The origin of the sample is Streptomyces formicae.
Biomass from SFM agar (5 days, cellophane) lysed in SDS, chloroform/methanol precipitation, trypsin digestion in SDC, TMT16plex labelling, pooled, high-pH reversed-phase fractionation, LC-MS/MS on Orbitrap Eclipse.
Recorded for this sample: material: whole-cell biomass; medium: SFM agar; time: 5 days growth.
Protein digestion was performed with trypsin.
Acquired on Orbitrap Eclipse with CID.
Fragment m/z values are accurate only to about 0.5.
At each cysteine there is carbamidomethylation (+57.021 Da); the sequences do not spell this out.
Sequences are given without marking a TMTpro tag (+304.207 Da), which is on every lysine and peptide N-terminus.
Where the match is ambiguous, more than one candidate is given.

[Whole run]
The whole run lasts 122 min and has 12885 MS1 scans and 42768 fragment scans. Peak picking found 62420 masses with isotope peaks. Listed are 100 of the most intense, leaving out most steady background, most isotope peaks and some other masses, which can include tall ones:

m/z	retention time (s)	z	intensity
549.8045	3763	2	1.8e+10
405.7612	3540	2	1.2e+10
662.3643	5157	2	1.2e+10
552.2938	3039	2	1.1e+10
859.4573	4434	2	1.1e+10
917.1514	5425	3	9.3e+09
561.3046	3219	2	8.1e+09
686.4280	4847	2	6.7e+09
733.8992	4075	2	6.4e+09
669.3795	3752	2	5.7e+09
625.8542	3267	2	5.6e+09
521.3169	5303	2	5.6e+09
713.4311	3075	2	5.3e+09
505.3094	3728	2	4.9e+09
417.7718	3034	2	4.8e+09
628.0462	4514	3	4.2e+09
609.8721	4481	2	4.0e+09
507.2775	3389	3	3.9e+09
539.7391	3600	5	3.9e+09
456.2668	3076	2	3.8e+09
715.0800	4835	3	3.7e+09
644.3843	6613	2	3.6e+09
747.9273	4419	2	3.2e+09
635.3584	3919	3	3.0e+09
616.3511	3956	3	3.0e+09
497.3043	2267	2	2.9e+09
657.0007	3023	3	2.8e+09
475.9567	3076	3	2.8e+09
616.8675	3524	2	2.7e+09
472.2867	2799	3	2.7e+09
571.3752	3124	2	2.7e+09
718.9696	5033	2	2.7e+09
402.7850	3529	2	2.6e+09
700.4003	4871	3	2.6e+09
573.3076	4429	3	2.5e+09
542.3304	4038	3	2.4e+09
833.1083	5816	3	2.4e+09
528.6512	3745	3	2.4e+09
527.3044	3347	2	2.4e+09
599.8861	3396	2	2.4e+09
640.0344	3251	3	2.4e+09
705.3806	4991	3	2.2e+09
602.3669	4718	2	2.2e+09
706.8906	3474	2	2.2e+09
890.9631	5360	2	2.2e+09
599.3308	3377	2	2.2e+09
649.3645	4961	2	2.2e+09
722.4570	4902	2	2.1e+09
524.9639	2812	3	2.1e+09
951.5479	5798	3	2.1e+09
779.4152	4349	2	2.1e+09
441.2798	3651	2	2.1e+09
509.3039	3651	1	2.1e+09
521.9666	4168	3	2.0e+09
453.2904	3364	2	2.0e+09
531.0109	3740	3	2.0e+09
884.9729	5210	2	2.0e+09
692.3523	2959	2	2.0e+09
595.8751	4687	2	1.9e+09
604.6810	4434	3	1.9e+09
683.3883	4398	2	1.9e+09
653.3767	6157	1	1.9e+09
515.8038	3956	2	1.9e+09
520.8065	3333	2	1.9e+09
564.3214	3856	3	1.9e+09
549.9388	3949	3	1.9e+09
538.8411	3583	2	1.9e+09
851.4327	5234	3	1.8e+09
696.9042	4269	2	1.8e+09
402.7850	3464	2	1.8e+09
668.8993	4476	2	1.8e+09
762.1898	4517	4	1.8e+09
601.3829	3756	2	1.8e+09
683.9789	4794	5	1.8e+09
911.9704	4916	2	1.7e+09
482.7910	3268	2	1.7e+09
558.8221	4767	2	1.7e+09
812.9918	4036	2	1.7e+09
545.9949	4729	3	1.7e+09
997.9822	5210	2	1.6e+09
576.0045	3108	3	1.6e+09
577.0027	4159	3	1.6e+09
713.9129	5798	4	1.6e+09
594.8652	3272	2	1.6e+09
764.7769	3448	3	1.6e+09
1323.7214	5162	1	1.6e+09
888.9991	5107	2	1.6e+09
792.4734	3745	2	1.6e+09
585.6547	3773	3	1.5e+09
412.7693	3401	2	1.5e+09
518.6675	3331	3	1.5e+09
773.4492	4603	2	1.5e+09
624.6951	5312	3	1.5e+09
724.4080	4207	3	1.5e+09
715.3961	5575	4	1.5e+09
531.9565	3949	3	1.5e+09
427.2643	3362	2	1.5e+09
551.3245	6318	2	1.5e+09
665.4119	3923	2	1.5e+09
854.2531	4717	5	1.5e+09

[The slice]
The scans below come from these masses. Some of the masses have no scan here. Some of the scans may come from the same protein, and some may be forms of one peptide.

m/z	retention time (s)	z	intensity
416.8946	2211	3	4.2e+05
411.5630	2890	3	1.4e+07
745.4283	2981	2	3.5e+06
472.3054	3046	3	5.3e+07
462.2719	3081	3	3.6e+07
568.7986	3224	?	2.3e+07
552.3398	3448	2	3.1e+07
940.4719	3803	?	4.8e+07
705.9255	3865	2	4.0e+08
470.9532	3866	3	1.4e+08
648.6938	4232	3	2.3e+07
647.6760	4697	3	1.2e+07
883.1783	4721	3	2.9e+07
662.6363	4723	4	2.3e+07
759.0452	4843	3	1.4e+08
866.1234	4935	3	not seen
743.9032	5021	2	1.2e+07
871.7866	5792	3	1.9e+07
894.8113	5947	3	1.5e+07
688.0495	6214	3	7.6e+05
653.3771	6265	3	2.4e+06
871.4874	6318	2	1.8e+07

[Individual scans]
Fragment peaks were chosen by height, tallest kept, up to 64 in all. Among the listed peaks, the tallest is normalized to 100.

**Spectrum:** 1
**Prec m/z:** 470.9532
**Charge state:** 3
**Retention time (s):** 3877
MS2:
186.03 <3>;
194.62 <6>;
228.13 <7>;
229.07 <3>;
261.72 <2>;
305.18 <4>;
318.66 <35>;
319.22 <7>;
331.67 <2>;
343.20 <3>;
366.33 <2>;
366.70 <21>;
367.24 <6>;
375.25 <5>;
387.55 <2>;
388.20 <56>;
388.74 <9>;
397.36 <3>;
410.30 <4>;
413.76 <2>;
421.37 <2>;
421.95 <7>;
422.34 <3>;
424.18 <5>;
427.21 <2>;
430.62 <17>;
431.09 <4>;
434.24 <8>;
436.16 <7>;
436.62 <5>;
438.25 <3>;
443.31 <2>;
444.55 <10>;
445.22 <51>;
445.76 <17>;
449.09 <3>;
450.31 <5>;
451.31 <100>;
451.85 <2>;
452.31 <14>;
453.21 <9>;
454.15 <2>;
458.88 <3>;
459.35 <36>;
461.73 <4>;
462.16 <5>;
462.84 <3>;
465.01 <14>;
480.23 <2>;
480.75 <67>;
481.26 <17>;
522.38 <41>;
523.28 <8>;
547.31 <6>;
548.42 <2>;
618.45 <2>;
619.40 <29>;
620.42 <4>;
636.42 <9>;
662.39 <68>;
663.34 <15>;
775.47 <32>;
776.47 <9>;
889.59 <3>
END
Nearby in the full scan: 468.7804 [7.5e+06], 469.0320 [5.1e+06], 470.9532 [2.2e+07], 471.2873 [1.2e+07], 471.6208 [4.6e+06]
Fragment annotation: y2 2+ (261.72) | y3 2+ (318.66) | y4 2+ (375.25) | b4 2+ (388.20) | b1 (434.24) | b5 2+ (445.22) | y1 (451.31) | precursor-H2O 3+ (465.01) | b6 2+ (480.75) | y2 (522.38) | y2 isotope (523.28) | b2 (547.31) | b2 isotope (548.42) | y3-H2O (618.45) | y3-NH3 (619.40) | y3-NH3 isotope (620.42) | y3 (636.42) | b3 (662.39) | b3 isotope (663.34) | b4 (775.47) | b4 isotope (776.47) | b5 (889.59)
Interpretation: ELDLNAK (0.98)
Source protein: 4-aminobutyrate aminotransferase (KY5_5831c, A0A291QGL1)

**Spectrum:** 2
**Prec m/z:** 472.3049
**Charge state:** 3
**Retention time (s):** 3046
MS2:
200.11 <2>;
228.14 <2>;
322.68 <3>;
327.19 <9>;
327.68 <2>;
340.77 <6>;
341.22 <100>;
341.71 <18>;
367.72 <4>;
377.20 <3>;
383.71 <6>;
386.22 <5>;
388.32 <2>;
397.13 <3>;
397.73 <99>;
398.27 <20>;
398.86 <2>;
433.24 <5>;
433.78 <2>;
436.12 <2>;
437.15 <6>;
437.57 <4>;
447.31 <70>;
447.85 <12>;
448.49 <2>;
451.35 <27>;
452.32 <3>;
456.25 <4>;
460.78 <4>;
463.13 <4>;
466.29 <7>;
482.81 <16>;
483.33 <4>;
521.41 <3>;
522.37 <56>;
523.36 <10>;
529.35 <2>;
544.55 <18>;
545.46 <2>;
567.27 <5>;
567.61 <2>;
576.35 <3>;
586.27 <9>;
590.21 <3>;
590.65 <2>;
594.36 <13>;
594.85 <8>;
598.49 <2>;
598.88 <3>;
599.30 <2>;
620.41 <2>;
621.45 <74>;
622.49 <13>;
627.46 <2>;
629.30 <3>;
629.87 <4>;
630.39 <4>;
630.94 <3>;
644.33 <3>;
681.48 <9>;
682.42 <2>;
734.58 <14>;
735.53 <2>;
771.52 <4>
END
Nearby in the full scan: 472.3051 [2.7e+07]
Fragment annotation: b4 2+ (341.22) | b5 2+ (397.73) | b6 2+ (447.31) | y1 (451.35) | y1 isotope (452.32) | b7 2+ (482.81) | y2 (522.37) | y2 isotope (523.36) | y3 (621.45) | y3 isotope (622.49) | b4 (681.48) | b4 isotope (682.42) | y4 (734.58) | y4 isotope (735.53)
Interpretation: APAHIVAK (0.95)
Source protein: ThiJ/PfpI family protein (KY5_7117, A0A291QL09)

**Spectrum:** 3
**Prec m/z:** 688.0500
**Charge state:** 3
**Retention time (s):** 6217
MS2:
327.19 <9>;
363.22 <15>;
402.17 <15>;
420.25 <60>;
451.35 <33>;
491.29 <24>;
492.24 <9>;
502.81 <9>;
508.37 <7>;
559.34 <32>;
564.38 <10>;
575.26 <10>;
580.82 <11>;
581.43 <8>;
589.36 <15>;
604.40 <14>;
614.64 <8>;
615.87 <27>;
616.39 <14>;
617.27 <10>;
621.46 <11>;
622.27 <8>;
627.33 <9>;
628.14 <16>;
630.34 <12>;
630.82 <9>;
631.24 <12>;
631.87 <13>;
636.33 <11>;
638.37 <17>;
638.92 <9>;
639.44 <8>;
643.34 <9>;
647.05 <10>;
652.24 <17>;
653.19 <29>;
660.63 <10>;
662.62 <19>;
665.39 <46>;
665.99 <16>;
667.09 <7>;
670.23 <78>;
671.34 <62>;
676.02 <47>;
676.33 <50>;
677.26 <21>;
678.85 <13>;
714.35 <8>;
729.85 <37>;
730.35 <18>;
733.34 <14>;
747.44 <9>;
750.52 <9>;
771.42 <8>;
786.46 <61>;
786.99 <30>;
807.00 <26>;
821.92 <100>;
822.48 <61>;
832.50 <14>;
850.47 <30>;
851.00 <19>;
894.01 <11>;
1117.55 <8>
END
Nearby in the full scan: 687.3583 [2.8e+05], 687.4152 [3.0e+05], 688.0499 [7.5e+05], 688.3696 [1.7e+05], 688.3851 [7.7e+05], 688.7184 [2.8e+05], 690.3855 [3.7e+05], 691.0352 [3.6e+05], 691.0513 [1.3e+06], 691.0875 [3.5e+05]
Fragment annotation: y3 (363.22) | y4-H2O (402.17) | y4 (420.25) | y5 (491.29) | y5 isotope (492.24) | b8 2+ (559.34) | y6 or b3 (604.40) | b9 2+ (615.87) | y12 2+ (652.24) | b10 2+ (665.39) | y14 2+ or b11 2+ (729.85) | y7 (733.34) | b12 2+ (786.46) | b13 2+ (821.92) | y8 (832.50) | b14 2+ (850.47) | b15 2+ (894.01) | b8 (1117.55)
Interpretation: AEVGVDEIIVELAGSTR (0.90)
Source protein: Hydride transferase 1 (KY5_1235, A0A291Q409)

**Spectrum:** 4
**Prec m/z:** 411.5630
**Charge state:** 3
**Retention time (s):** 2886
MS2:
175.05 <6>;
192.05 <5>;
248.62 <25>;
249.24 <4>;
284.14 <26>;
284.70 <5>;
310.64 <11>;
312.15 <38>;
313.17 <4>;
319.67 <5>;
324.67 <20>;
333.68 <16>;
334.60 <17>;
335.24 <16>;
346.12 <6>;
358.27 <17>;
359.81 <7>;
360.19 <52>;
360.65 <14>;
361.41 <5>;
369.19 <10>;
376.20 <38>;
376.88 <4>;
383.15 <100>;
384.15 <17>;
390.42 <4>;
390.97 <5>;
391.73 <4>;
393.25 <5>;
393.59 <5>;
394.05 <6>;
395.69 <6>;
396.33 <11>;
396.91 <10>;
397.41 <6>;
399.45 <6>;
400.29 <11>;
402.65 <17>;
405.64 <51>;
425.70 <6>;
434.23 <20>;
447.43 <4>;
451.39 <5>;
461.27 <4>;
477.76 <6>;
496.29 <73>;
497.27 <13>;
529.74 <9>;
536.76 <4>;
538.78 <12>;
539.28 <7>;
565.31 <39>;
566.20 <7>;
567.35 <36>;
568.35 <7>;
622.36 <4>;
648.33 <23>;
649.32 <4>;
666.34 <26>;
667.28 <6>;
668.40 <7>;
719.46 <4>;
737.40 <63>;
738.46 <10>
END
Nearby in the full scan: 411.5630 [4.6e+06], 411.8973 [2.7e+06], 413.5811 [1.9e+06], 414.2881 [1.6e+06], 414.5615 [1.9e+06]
Fragment annotation: y1 (175.05) | y4 2+ (248.62) | y5 2+ (284.14) | y2 (312.15) | b3 2+ (333.68) | y6 2+ (334.60) | b4-H2O 2+ (360.19) | b4 2+ (369.19) | y3 (383.15) | y3 isotope (384.15) | y7 2+ (400.29) | precursor-H2O 3+ (405.64) | b5 2+ (425.70) | b1 (434.23) | b6 2+ (461.27) | y4 (496.29) | y4 isotope (497.27) | b7 2+ (529.74) | b2 (565.31) | b2 isotope (566.20) | y5 (567.35) | y5 isotope (568.35) | b3-H2O (648.33) | b3-H2O isotope (649.32) | b3 (666.34) | b3 isotope (667.28) | y6 (668.40) | b4 (737.40) | b4 isotope (738.46)
Interpretation: EMTALAHR (0.99)
Source protein: cysteine desulfurase (KY5_2745, A0A291Q8G7)

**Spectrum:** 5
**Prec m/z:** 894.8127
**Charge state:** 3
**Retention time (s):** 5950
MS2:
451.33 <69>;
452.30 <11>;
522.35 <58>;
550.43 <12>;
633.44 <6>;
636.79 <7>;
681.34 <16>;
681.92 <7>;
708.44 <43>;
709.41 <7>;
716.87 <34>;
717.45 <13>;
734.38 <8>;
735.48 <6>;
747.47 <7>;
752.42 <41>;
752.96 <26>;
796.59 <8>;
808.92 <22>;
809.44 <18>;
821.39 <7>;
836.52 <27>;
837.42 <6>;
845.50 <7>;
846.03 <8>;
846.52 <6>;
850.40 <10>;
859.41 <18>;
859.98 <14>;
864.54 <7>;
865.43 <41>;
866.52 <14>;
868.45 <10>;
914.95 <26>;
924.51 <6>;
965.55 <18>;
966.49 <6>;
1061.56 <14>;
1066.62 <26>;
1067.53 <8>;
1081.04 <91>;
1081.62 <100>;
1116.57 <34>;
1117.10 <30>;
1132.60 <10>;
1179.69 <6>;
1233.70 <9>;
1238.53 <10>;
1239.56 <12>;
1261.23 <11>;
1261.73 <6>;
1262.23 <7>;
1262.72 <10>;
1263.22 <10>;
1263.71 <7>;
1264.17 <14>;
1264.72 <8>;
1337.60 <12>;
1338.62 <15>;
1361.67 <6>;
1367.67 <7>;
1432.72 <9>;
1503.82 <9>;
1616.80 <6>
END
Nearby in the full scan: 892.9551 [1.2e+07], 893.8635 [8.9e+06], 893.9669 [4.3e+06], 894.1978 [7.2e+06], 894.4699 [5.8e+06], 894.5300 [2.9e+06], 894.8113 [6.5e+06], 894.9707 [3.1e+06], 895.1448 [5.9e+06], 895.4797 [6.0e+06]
Fragment annotation: y1 (451.33) | y1 isotope (452.30) | y2 (522.35) | b10-H2O 2+ (636.79) | b11 2+ (681.34) | y3 (708.44) | y3 isotope (709.41) | b12 2+ (716.87) | b4 (734.38) | b13 2+ (752.42) | b14 2+ (808.92) | y4 (836.52) | b15-H2O 2+ (850.40) | b15 2+ (859.41) | b5 (865.43) | b5 isotope (866.52) | b16-H2O 2+ (914.95) | y5 (965.55) | y5 isotope (966.49) | b7 (1061.56) | y6 (1066.62) | y6 isotope (1067.53) | b18 2+ (1081.04) | b19 2+ (1116.57) | b8 (1132.60) | y7 (1179.69) | b9 or y8-NH3 (1233.70) | b11 (1361.67) | b12 (1432.72) | b13 (1503.82) | b14 (1616.80)
Interpretation: ADGWMPVATGAAALTEQWAK (0.99)
Source protein: Hydride transferase 1 (KY5_1235, A0A291Q409)

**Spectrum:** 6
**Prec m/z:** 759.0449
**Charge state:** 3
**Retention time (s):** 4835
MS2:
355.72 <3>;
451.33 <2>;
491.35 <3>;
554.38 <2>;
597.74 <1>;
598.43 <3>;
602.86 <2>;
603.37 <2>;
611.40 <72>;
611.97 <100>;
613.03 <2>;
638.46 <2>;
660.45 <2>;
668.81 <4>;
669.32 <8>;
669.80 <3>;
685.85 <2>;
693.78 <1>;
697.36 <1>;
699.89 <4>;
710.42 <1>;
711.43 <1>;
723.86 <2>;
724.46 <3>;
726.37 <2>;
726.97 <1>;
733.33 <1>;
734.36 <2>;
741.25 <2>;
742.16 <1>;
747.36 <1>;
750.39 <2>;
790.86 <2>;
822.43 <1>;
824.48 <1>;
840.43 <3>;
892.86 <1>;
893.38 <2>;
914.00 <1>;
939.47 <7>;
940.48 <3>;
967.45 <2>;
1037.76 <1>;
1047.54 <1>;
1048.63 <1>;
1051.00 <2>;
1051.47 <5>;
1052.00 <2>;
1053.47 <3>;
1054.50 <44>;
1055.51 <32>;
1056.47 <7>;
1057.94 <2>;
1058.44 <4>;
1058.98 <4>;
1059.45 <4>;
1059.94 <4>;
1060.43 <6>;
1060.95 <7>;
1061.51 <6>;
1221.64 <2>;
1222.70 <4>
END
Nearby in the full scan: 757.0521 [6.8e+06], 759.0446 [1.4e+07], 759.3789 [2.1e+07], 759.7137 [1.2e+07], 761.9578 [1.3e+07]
Fragment annotation: y6 2+ (355.72) | b1 (491.35) | y5 (554.38) | y10 2+ (611.40) | y11 2+ (668.81) | y13 2+ (790.86) | b5 (939.47) | b5 isotope (940.48) | b15 2+ (1051.00) | b6 (1054.50) | b6 isotope (1055.51)
Interpretation: WFGEDDPWVERPNPAR (0.99)
Source protein: Alpha/beta hydrolase (J4032_33970, A0ABY3WT20)

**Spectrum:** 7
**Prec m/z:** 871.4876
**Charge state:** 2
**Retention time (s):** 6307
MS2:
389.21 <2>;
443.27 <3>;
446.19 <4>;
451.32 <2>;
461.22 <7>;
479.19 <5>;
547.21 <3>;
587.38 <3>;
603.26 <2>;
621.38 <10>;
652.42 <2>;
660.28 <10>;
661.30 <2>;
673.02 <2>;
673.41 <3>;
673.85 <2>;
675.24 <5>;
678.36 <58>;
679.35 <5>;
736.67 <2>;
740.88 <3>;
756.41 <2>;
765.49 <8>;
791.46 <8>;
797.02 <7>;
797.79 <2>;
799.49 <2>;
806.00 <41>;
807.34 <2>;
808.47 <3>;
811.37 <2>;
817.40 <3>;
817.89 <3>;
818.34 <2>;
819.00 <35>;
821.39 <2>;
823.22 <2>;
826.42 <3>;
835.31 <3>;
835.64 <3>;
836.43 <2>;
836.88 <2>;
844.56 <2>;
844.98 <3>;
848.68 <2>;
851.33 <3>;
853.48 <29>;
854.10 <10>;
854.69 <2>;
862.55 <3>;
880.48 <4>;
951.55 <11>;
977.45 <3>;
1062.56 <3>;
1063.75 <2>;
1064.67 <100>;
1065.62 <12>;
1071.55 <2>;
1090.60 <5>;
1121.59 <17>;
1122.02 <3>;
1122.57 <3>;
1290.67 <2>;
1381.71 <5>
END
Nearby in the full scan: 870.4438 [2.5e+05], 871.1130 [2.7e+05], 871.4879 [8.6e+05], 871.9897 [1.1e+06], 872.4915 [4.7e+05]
Fragment annotation: y5 (621.38) | b3 (652.42) | y6-H2O (660.28) | y6 (678.36) | y6 isotope (679.35) | b4 (765.49) | y7 (791.46) | y8-H2O (844.56) | b5 (880.48) | b6 (951.55) | y9 (977.45) | b7 (1064.67) | b7 isotope (1065.62) | y10 (1090.60) | b8 (1121.59) | y12 (1290.67) | b10 (1381.71)
Interpretation: FTVLDAIGPYQTL (0.99)
Source protein: ThiJ/PfpI family protein (KY5_7117, A0A291QL09)

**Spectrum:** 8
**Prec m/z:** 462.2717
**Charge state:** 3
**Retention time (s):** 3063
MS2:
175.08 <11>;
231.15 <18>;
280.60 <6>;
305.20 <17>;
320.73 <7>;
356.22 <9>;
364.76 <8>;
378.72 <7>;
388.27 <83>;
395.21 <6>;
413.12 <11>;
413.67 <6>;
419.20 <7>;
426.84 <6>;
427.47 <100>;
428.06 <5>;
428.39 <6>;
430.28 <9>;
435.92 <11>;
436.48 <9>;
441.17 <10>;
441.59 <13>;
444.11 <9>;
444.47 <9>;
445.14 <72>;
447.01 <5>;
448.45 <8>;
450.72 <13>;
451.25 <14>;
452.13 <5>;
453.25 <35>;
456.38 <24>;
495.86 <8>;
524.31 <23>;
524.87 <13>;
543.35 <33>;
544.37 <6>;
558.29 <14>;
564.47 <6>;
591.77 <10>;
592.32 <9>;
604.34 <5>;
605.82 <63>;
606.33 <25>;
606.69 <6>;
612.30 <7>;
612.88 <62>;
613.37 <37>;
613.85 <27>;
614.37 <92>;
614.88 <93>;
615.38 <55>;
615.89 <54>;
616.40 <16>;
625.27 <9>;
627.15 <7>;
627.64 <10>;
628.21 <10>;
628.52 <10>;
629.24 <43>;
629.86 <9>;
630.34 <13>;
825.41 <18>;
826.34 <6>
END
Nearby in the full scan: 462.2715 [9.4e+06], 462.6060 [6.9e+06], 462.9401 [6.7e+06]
Fragment annotation: y1 (175.08) | b1 2+ (231.15) | y6 2+ (364.76) | b4 2+ (378.72) | y3 (395.21) | y7 2+ (413.12) | precursor-H2O 3+ (456.38) | b6 2+ (495.86) | b7 2+ (524.31) | b2-NH3 (543.35) | b2-NH3 isotope (544.37) | y4 (558.29) | b8 2+ (605.82) | y5-NH3 (612.30) | y5 (629.24) | y7 (825.41) | y7 isotope (826.34)
Interpretation: RVPVAYGYR (0.99)
Source protein: 4-aminobutyrate aminotransferase (KY5_5831c, A0A291QGL1)

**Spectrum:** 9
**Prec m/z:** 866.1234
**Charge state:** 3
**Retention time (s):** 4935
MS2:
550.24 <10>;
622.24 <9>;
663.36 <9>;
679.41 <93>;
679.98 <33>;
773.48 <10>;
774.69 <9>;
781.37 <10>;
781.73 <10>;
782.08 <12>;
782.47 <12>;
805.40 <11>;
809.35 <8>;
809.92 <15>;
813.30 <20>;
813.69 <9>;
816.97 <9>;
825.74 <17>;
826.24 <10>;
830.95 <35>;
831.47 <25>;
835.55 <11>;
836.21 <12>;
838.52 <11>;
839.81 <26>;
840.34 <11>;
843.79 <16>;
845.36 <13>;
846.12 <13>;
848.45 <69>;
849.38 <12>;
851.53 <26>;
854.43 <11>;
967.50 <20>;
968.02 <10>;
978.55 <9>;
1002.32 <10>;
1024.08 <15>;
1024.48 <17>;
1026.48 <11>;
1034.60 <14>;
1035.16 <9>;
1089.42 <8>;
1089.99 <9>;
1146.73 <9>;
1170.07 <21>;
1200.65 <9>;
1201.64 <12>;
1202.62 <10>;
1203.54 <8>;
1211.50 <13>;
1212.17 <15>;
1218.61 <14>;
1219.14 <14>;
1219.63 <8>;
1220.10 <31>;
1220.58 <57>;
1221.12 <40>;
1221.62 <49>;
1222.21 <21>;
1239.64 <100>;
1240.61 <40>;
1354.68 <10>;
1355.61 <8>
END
Fragment annotation: b2 (550.24) | y5 (663.36) | b6 2+ (679.41) | b8 2+ (781.73) | b9 2+ (809.92) | b12 2+ (967.50) | y8 (978.55) | y15 2+ (1024.08) | y11 (1239.64) | y11 isotope (1240.61) | y12 (1354.68) | y12 isotope (1355.61)
Interpretation: NMPYKN[+0.9840]GFGPFAPEVYR (0.95)
Source protein: 4-aminobutyrate aminotransferase (KY5_5831c, A0A291QGL1)

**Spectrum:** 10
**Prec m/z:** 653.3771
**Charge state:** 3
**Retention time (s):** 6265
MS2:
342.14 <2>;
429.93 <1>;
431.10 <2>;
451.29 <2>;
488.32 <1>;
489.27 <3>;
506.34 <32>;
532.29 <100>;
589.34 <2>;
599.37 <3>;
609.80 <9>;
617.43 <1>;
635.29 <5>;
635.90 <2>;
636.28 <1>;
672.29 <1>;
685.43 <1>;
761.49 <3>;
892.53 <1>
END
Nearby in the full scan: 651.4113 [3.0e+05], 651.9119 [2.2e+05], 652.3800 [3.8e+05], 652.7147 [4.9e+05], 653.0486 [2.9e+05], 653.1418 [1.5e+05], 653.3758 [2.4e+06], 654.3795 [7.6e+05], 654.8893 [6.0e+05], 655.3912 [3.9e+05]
Fragment annotation: y11 2+ (599.37) | b4 (761.49)
Interpretation: LDEVPLGELVTDVVR (0.60)
Source protein: histidine kinase (KY5_8111c, A0A291QN40), if the peptide is right

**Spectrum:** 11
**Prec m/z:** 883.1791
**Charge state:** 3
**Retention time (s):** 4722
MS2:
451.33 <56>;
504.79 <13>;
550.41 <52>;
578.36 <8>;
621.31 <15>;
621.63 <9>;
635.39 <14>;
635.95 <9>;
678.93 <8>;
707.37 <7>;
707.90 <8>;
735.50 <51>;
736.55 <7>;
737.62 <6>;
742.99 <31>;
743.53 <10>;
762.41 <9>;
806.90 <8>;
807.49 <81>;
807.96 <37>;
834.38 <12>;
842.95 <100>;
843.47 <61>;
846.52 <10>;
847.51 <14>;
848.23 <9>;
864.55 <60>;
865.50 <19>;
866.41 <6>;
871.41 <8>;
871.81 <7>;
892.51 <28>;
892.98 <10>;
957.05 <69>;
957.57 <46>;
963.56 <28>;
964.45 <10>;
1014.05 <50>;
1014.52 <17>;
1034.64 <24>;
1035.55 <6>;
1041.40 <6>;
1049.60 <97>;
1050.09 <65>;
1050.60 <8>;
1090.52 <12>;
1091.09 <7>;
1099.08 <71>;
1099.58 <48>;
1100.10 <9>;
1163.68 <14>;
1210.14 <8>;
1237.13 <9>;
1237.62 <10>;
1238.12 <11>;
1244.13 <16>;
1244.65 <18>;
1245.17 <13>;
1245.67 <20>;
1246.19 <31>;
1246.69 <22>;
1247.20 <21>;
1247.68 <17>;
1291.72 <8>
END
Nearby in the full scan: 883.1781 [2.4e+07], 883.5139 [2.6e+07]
Fragment annotation: y1 (451.33) | b4 2+ (504.79) | y2 (550.41) | b5 2+ (578.36) | y3 (621.31) | b6 2+ (635.39) | b7 2+ (678.93) | b8 2+ (707.90) | y4 (735.50) | y4 isotope (736.55) | b9 2+ (742.99) | b10 2+ (807.49) | b11 2+ (842.95) | y5-H2O (846.52) | y5-NH3 (847.51) | y5 (864.55) | y5 isotope (865.50) | b12 2+ (892.51) | b13 2+ (957.05) | y6 (963.56) | y6 isotope (964.45) | b14 2+ (1014.05) | y7 (1034.64) | y7 isotope (1035.55) | b15 2+ (1049.60) | b16 2+ (1099.08) | y8 (1163.68) | y10 (1291.72)
Interpretation: KSALFNSGAEAVENAVK (0.99)
Source protein: 4-aminobutyrate aminotransferase (KY5_5831c, A0A291QGL1)

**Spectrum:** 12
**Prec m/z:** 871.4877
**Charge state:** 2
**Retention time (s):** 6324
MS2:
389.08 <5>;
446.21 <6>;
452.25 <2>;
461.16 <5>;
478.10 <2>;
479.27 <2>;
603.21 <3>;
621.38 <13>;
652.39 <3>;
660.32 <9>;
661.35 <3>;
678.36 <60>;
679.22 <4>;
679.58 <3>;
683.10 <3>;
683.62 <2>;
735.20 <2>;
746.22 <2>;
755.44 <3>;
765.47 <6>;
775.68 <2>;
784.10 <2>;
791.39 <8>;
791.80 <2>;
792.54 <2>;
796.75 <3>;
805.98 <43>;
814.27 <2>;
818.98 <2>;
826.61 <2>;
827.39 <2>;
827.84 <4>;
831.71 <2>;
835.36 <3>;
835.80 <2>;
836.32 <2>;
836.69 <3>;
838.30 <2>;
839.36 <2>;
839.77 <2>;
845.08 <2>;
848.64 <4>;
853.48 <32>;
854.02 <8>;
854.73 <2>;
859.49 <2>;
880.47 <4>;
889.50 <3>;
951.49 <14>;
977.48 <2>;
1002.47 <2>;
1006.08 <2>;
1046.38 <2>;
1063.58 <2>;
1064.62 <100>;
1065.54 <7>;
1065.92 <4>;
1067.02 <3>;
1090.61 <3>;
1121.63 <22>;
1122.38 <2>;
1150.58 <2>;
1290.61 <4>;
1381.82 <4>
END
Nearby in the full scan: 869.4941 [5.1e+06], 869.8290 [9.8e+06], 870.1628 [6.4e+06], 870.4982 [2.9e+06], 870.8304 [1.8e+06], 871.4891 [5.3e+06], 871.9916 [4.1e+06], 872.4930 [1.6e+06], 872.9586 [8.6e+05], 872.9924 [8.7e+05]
The same precursor as scan 7 and at about the same time. Shared peaks include that scan's b8, b10, y5, y6, y7, y9, y10 and y12.
Fragment annotation: b1 (452.25) | y5-H2O (603.21) | y5 (621.38) | b3 (652.39) | y6-H2O (660.32) | y6 (678.36) | y6 isotope (679.22) | b4 (765.47) | y7 (791.39) | b5 (880.47) | b6 (951.49) | y9 (977.48) | b7 (1064.62) | b7 isotope (1065.54) | y10 (1090.61) | b8 (1121.63) | y12 (1290.61) | b10 (1381.82)
Interpretation: FTVLDAIGPYQTL (0.99)
Source protein: ThiJ/PfpI family protein (KY5_7117, A0A291QL09)

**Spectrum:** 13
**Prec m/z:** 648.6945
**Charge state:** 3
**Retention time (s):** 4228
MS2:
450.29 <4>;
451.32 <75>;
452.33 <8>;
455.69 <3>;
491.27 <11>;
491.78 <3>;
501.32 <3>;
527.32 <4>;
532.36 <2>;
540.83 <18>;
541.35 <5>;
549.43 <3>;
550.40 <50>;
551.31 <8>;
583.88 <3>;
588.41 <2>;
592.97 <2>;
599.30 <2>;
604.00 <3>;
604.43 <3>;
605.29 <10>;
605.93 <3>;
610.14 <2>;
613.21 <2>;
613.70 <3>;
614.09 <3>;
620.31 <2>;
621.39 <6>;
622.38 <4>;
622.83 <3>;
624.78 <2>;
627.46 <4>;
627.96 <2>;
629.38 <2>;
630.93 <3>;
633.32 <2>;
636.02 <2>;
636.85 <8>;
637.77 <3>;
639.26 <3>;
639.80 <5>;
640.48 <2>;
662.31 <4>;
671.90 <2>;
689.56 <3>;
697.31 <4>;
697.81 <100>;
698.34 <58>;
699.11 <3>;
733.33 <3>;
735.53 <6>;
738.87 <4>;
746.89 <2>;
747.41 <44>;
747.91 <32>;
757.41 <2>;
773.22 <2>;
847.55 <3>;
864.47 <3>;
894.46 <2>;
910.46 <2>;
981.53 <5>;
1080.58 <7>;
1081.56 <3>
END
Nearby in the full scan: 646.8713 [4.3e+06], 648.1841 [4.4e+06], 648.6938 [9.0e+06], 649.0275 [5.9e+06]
Compared with scan 11, the neutral mass is about 703.45 Da lighter. Shared peaks include scan 11's y1, y2, y3, y4 and y5. Moved by the same mass, divided by the ion's charge: scan 11's b11 2+ to 491.27 (b7 2+ here), b12 2+ to 540.83 (b8 2+ here), b13 2+ to 605.29 (b9 2+ here), b14 2+ to 662.31 (b10 2+ here), b15 2+ to 697.81 (b11 2+ here).
Fragment annotation: y1 (451.32) | b7 2+ (491.27) | b8 2+ (540.83) | y2 (550.40) | y2 isotope (551.31) | y3-NH3 (604.43) | b9 2+ (605.29) | y3 (621.39) | b10 2+ (662.31) | b11 2+ (697.81) | y4 (735.53) | y12 2+ (746.89) | y5 (864.47) | b6 (910.46) | b7 (981.53) | b8 (1080.58) | b8 isotope (1081.56)
Interpretation: FNSGAEAVENAVK (0.99)
Source protein: 4-aminobutyrate aminotransferase (KY5_5831c, A0A291QGL1)

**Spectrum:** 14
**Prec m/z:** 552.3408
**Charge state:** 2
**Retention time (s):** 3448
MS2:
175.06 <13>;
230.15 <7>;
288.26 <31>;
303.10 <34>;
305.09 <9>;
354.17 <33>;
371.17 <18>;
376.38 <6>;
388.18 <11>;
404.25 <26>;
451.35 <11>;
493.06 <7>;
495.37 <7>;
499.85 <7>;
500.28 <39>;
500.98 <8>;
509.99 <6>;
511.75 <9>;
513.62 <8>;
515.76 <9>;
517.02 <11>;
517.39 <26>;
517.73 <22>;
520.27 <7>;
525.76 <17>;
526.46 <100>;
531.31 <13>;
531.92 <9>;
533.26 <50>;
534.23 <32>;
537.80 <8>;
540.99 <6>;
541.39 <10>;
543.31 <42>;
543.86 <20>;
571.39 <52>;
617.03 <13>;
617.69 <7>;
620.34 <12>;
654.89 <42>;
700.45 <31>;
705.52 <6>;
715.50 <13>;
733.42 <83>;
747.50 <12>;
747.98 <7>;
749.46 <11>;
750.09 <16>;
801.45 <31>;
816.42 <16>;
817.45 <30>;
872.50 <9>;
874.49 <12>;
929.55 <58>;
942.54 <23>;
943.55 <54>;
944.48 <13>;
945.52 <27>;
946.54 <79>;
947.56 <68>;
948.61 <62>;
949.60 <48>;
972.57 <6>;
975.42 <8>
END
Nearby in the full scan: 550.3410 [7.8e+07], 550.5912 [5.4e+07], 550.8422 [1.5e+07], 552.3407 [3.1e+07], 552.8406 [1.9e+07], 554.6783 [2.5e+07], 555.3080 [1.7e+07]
Fragment annotation: y1 (175.06) | y3 (371.17) | a1 (376.38) | b1 (404.25) | b2 (533.26) | precursor-H2O 2+ (543.31) | y5 (571.39) | b3 (620.34) | y6 (700.45) | a4 (705.52) | b4-H2O (715.50) | b4 (733.42) | b6 (929.55)
Interpretation: VESIPVR (0.90)
Source protein: histidine kinase (KY5_5367, A0A291QG16)

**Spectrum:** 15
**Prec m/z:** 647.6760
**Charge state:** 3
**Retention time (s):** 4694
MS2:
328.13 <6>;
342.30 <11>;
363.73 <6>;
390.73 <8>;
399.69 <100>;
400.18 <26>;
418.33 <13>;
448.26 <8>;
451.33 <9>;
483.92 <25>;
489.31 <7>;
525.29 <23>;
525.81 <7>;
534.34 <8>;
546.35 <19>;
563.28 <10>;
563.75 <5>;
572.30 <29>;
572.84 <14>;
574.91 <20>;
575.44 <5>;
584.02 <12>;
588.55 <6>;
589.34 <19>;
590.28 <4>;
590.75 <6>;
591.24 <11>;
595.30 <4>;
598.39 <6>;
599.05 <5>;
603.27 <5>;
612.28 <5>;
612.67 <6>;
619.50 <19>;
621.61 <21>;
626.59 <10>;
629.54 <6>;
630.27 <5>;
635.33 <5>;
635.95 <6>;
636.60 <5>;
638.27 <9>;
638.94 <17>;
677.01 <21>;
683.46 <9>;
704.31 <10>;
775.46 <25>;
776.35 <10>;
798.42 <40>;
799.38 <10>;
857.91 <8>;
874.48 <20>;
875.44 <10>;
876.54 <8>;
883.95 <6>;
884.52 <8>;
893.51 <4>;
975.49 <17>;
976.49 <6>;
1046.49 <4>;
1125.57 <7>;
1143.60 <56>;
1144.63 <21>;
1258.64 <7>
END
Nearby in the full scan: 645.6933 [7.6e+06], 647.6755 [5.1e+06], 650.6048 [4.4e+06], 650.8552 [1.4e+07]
Fragment annotation: b4 2+ (342.30) | b5 2+ (399.69) | b1 (418.33) | b6 2+ (448.26) | b7 2+ (483.92) | b2 (489.31) | b8-H2O 2+ (525.29) | b8 2+ (534.34) | b3 (546.35) | y10-H2O 2+ (563.28) | y10 2+ or y4-NH3 (572.30) | b9-H2O 2+ (574.91) | b9 2+ (584.02) | y4 (589.34) | y4 isotope (590.28) | b10 2+ (619.50) | b11 2+ (677.01) | b4 (683.46) | y5 (704.31) | y6 (775.46) | y6 isotope (776.35) | b5 (798.42) | b5 isotope (799.38) | y7 (874.48) | y7 isotope (875.44) | b14 2+ (883.95) | y8 (975.49) | y8 isotope (976.49) | y9 (1046.49) | y10-H2O (1125.57) | y10 (1143.60) | y10 isotope (1144.63) | y11 (1258.64)
Interpretation: LAGHDPATVADWLDR (0.99)
Source protein: cysteine desulfurase (KY5_2745, A0A291Q8G7)

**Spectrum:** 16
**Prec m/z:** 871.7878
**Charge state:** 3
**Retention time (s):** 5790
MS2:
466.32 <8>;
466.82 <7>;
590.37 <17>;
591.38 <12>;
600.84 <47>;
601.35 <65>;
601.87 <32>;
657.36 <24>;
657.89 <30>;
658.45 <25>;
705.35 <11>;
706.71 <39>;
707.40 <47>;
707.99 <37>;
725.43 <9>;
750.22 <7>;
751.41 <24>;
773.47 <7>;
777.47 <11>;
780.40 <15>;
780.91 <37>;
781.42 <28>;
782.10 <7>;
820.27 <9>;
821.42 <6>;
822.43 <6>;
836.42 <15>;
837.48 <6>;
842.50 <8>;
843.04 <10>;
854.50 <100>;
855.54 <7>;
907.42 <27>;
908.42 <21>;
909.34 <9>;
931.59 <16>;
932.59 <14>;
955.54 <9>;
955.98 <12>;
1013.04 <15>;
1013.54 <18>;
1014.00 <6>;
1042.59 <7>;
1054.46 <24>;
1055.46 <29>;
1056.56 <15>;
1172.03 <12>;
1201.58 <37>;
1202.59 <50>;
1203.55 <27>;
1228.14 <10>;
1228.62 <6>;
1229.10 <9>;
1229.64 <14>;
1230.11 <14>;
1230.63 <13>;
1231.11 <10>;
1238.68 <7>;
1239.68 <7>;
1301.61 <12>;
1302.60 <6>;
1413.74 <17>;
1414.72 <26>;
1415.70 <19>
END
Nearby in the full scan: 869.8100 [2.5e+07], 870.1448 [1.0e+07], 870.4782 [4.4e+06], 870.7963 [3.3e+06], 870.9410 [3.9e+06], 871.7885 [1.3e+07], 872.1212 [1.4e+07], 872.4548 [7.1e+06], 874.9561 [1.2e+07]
Fragment annotation: b5 2+ (466.32) | y5 (590.37) | b8 2+ (600.84) | y10 2+ (601.35) | b9 2+ (657.36) | y6 (705.35) | y12 2+ or b10 2+ (707.40) | b11 2+ (780.91) | y7 (820.27) | y8 (907.42) | b5 (931.59) | y9 (1054.46) | y10 (1201.58) | y12 (1413.74)
Interpretation: RDELLPGDLVFFSDDLTNSR (0.90)
Source protein: Putative secreted transglycosylase (KY5_3820c, A0A291QB95)

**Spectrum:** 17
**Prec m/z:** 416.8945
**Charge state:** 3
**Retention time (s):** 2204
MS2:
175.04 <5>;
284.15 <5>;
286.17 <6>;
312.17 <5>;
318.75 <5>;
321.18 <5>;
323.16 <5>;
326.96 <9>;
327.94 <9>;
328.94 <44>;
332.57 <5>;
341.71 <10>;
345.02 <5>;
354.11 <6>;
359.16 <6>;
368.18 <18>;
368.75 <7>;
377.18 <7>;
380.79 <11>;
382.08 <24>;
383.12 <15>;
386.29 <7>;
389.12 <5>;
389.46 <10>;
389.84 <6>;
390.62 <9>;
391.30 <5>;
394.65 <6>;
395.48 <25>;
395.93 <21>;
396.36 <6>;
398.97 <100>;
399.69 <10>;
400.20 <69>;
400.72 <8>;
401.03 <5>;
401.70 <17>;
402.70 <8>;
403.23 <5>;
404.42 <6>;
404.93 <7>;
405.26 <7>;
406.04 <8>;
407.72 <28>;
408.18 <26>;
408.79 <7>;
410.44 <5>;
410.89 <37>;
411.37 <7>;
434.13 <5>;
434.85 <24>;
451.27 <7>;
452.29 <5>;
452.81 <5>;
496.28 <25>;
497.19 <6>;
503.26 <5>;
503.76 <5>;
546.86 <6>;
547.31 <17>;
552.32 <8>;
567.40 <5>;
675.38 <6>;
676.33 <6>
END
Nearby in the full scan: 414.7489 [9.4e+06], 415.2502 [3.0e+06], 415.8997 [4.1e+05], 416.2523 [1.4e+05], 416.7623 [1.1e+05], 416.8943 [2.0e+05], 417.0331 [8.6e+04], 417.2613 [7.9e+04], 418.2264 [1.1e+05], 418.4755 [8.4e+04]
Compared with scan 4, this peptide measures about 15.99 Da heavier. Recurring here: that scan's y1, y2, y4 and y5. Shifted by that mass, divided by the ion's charge: scan 4's y7 2+ to 408.18.
Fragment annotation: y1 (175.04) | y2 (312.17) | b4-H2O 2+ (368.18) | y7 2+ (408.18) | precursor-H2O 3+ (410.89) | y4 (496.28) | y4 isotope (497.19) | y5 (567.40)
Interpretation: EM[+15.9949]TALAHR (0.99)
Source protein: cysteine desulfurase (KY5_2745, A0A291Q8G7)

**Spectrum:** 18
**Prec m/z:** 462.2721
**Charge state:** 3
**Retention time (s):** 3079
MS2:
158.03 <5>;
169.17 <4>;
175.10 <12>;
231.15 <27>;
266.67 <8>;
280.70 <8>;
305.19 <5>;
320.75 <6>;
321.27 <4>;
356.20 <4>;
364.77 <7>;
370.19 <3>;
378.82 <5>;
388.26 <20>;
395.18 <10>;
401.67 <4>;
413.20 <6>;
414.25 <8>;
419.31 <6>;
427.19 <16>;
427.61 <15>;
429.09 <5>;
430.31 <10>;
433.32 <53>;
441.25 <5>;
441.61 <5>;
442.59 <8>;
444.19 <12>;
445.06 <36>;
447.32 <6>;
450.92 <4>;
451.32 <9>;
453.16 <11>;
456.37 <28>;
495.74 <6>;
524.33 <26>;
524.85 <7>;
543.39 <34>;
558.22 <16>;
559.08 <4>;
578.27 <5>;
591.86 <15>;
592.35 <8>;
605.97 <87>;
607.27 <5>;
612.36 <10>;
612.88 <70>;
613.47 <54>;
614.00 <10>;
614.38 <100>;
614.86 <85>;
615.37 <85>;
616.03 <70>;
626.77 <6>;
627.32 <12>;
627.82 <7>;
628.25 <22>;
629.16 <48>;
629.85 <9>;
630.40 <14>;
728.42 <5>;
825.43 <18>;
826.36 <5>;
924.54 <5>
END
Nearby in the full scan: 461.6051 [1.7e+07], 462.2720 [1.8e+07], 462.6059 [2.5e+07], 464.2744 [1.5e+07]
The same precursor as scan 8 and at about the same time. Recurring here: that scan's b8 2+, y1, y3, y4, y5, y6 2+, y7 and y7 2+.
Fragment annotation: y1-NH3 (158.03) | y1 (175.10) | b1 2+ (231.15) | b2 2+ (280.70) | y6 2+ (364.77) | b4 2+ (378.82) | y3 (395.18) | y7 2+ (413.20) | b5 2+ (414.25) | a1 (433.32) | precursor-H2O 3+ (456.37) | b6 2+ (495.74) | b7 2+ (524.33) | b2-NH3 (543.39) | y4 (558.22) | y4 isotope (559.08) | b8 2+ (605.97) | y5 (629.16) | y6 (728.42) | y7 (825.43) | y7 isotope (826.36) | y8 (924.54)
Interpretation: RVPVAYGYR (0.99)
Source protein: 4-aminobutyrate aminotransferase (KY5_5831c, A0A291QGL1)

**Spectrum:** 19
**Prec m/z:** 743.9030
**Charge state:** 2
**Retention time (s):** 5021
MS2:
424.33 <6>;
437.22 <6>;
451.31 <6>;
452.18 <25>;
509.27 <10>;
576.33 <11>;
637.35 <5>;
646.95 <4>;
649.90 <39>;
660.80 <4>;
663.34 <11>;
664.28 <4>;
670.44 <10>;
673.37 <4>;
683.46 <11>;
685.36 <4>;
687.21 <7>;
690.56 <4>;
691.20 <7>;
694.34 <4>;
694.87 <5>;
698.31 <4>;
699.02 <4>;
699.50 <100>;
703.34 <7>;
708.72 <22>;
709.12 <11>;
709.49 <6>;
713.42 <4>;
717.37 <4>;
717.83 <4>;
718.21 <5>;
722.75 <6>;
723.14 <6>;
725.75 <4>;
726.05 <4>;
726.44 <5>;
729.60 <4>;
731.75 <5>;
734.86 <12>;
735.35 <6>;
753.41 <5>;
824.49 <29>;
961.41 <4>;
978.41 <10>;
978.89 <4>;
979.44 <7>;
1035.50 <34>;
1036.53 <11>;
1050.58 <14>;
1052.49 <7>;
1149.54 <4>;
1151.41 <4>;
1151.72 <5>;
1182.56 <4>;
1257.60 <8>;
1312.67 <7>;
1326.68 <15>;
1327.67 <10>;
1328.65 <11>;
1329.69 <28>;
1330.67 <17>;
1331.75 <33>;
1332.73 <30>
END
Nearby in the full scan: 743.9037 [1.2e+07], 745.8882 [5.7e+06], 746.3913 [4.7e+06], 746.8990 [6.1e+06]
Fragment annotation: a1 (424.33) | y3 (437.22) | b1 (452.18) | b2 (509.27) | y5 (663.34) | y5 isotope (664.28) | y6-NH3 (717.37) | precursor-H2O 2+ (734.86) | b4 (753.41) | b5 (824.49) | y8-NH3 (961.41) | y8 (978.41) | y9 (1035.50) | y9 isotope (1036.53) | b7 (1050.58) | b8 (1149.54) | b9 (1312.67)
Interpretation: FGPFAPEVYR (0.99)
Source protein: 4-aminobutyrate aminotransferase (KY5_5831c, A0A291QGL1)

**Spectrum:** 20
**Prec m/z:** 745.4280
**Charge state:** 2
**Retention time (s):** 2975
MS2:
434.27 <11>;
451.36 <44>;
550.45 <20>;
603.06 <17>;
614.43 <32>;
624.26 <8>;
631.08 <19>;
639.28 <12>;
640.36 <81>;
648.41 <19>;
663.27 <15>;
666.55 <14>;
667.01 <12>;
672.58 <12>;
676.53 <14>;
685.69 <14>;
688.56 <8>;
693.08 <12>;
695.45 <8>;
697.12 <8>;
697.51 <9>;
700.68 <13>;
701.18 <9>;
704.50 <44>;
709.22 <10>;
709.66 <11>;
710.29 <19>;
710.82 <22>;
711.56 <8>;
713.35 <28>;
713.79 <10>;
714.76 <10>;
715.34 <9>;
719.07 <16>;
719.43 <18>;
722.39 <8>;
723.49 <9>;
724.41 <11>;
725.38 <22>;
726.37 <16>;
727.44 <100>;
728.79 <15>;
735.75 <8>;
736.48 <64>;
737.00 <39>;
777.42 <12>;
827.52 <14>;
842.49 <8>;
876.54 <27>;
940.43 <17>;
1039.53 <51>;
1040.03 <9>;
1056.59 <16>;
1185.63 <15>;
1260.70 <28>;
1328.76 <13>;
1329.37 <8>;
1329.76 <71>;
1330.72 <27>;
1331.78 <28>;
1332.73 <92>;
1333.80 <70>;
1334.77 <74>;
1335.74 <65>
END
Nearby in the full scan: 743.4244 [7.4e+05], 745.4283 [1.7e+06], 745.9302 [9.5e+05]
Fragment annotation: b1 (434.27) | y1 (451.36) | y2 (550.45) | b3 (663.27) | y3-H2O (695.45) | y3 (713.35) | precursor-H2O 2+ (736.48) | b4 (777.42) | y4 (827.52) | b5 (940.43) | b6 (1039.53) | y6 (1056.59)
Interpretation: ETQNYVK (0.95)
Source protein: Putative secreted transglycosylase (KY5_3820c, A0A291QB95)

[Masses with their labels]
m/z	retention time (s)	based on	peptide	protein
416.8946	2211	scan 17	EM[+15.9949]TALAHR	cysteine desulfurase (A0A291Q8G7)
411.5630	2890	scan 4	EMTALAHR	cysteine desulfurase (A0A291Q8G7)
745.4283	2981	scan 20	ETQNYVK	Putative secreted transglycosylase (A0A291QB95)
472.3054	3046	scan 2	APAHIVAK	ThiJ/PfpI family protein (A0A291QL09)
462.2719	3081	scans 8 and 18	RVPVAYGYR	4-aminobutyrate aminotransferase (A0A291QGL1)
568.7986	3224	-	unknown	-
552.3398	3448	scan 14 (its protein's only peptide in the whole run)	VESIPVR	histidine kinase (A0A291QG16) (rests on one peptide)
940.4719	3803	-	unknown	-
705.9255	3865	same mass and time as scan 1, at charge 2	ELDLNAK	4-aminobutyrate aminotransferase (A0A291QGL1)
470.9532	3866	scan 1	ELDLNAK	4-aminobutyrate aminotransferase (A0A291QGL1)
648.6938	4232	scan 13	FNSGAEAVENAVK	4-aminobutyrate aminotransferase (A0A291QGL1)
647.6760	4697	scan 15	LAGHDPATVADWLDR	cysteine desulfurase (A0A291Q8G7)
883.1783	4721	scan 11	KSALFNSGAEAVENAVK	4-aminobutyrate aminotransferase (A0A291QGL1)
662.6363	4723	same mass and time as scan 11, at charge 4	KSALFNSGAEAVENAVK	4-aminobutyrate aminotransferase (A0A291QGL1)
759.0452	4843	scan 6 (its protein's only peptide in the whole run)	WFGEDDPWVERPNPAR	Alpha/beta hydrolase (A0ABY3WT20) (rests on one peptide)
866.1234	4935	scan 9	NMPYKN[+0.9840]GFGPFAPEVYR	4-aminobutyrate aminotransferase (A0A291QGL1)
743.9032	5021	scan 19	FGPFAPEVYR	4-aminobutyrate aminotransferase (A0A291QGL1)
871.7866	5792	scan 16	RDELLPGDLVFFSDDLTNSR	Putative secreted transglycosylase (A0A291QB95)
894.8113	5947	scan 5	ADGWMPVATGAAALTEQWAK	Hydride transferase 1 (A0A291Q409)
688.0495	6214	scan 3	AEVGVDEIIVELAGSTR	Hydride transferase 1 (A0A291Q409)
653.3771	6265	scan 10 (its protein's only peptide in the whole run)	LDEVPLGELVTDVVR (uncertain)	histidine kinase (A0A291QN40), if the peptide is right (rests on one peptide)
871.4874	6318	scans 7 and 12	FTVLDAIGPYQTL	ThiJ/PfpI family protein (A0A291QL09)

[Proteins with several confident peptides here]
- Scans 1, 8, 9, 11, 13, 18 and 19: 6 peptides of 4-aminobutyrate aminotransferase (KY5_5831c, A0A291QGL1). These scans cover residues 119-135, 167-191 and 337-343 of its 444 residues.
- Scans 2, 7 and 12: 2 peptides of ThiJ/PfpI family protein (KY5_7117, A0A291QL09). These scans cover residues 11-23 and 194-201 of its 210 residues.
- Scans 3 and 5: 2 peptides of Hydride transferase 1 (KY5_1235, A0A291Q409). These scans cover residues 201-220 and 272-288 of its 309 residues.
- Scans 4, 15 and 17: 2 peptides of cysteine desulfurase (KY5_2745, A0A291Q8G7). These scans cover residues 219-226 and 373-387 of its 439 residues.
- Scans 16 and 20: 2 peptides of Putative secreted transglycosylase (KY5_3820c, A0A291QB95). These scans cover residues 174-180 and 264-283 of its 338 residues.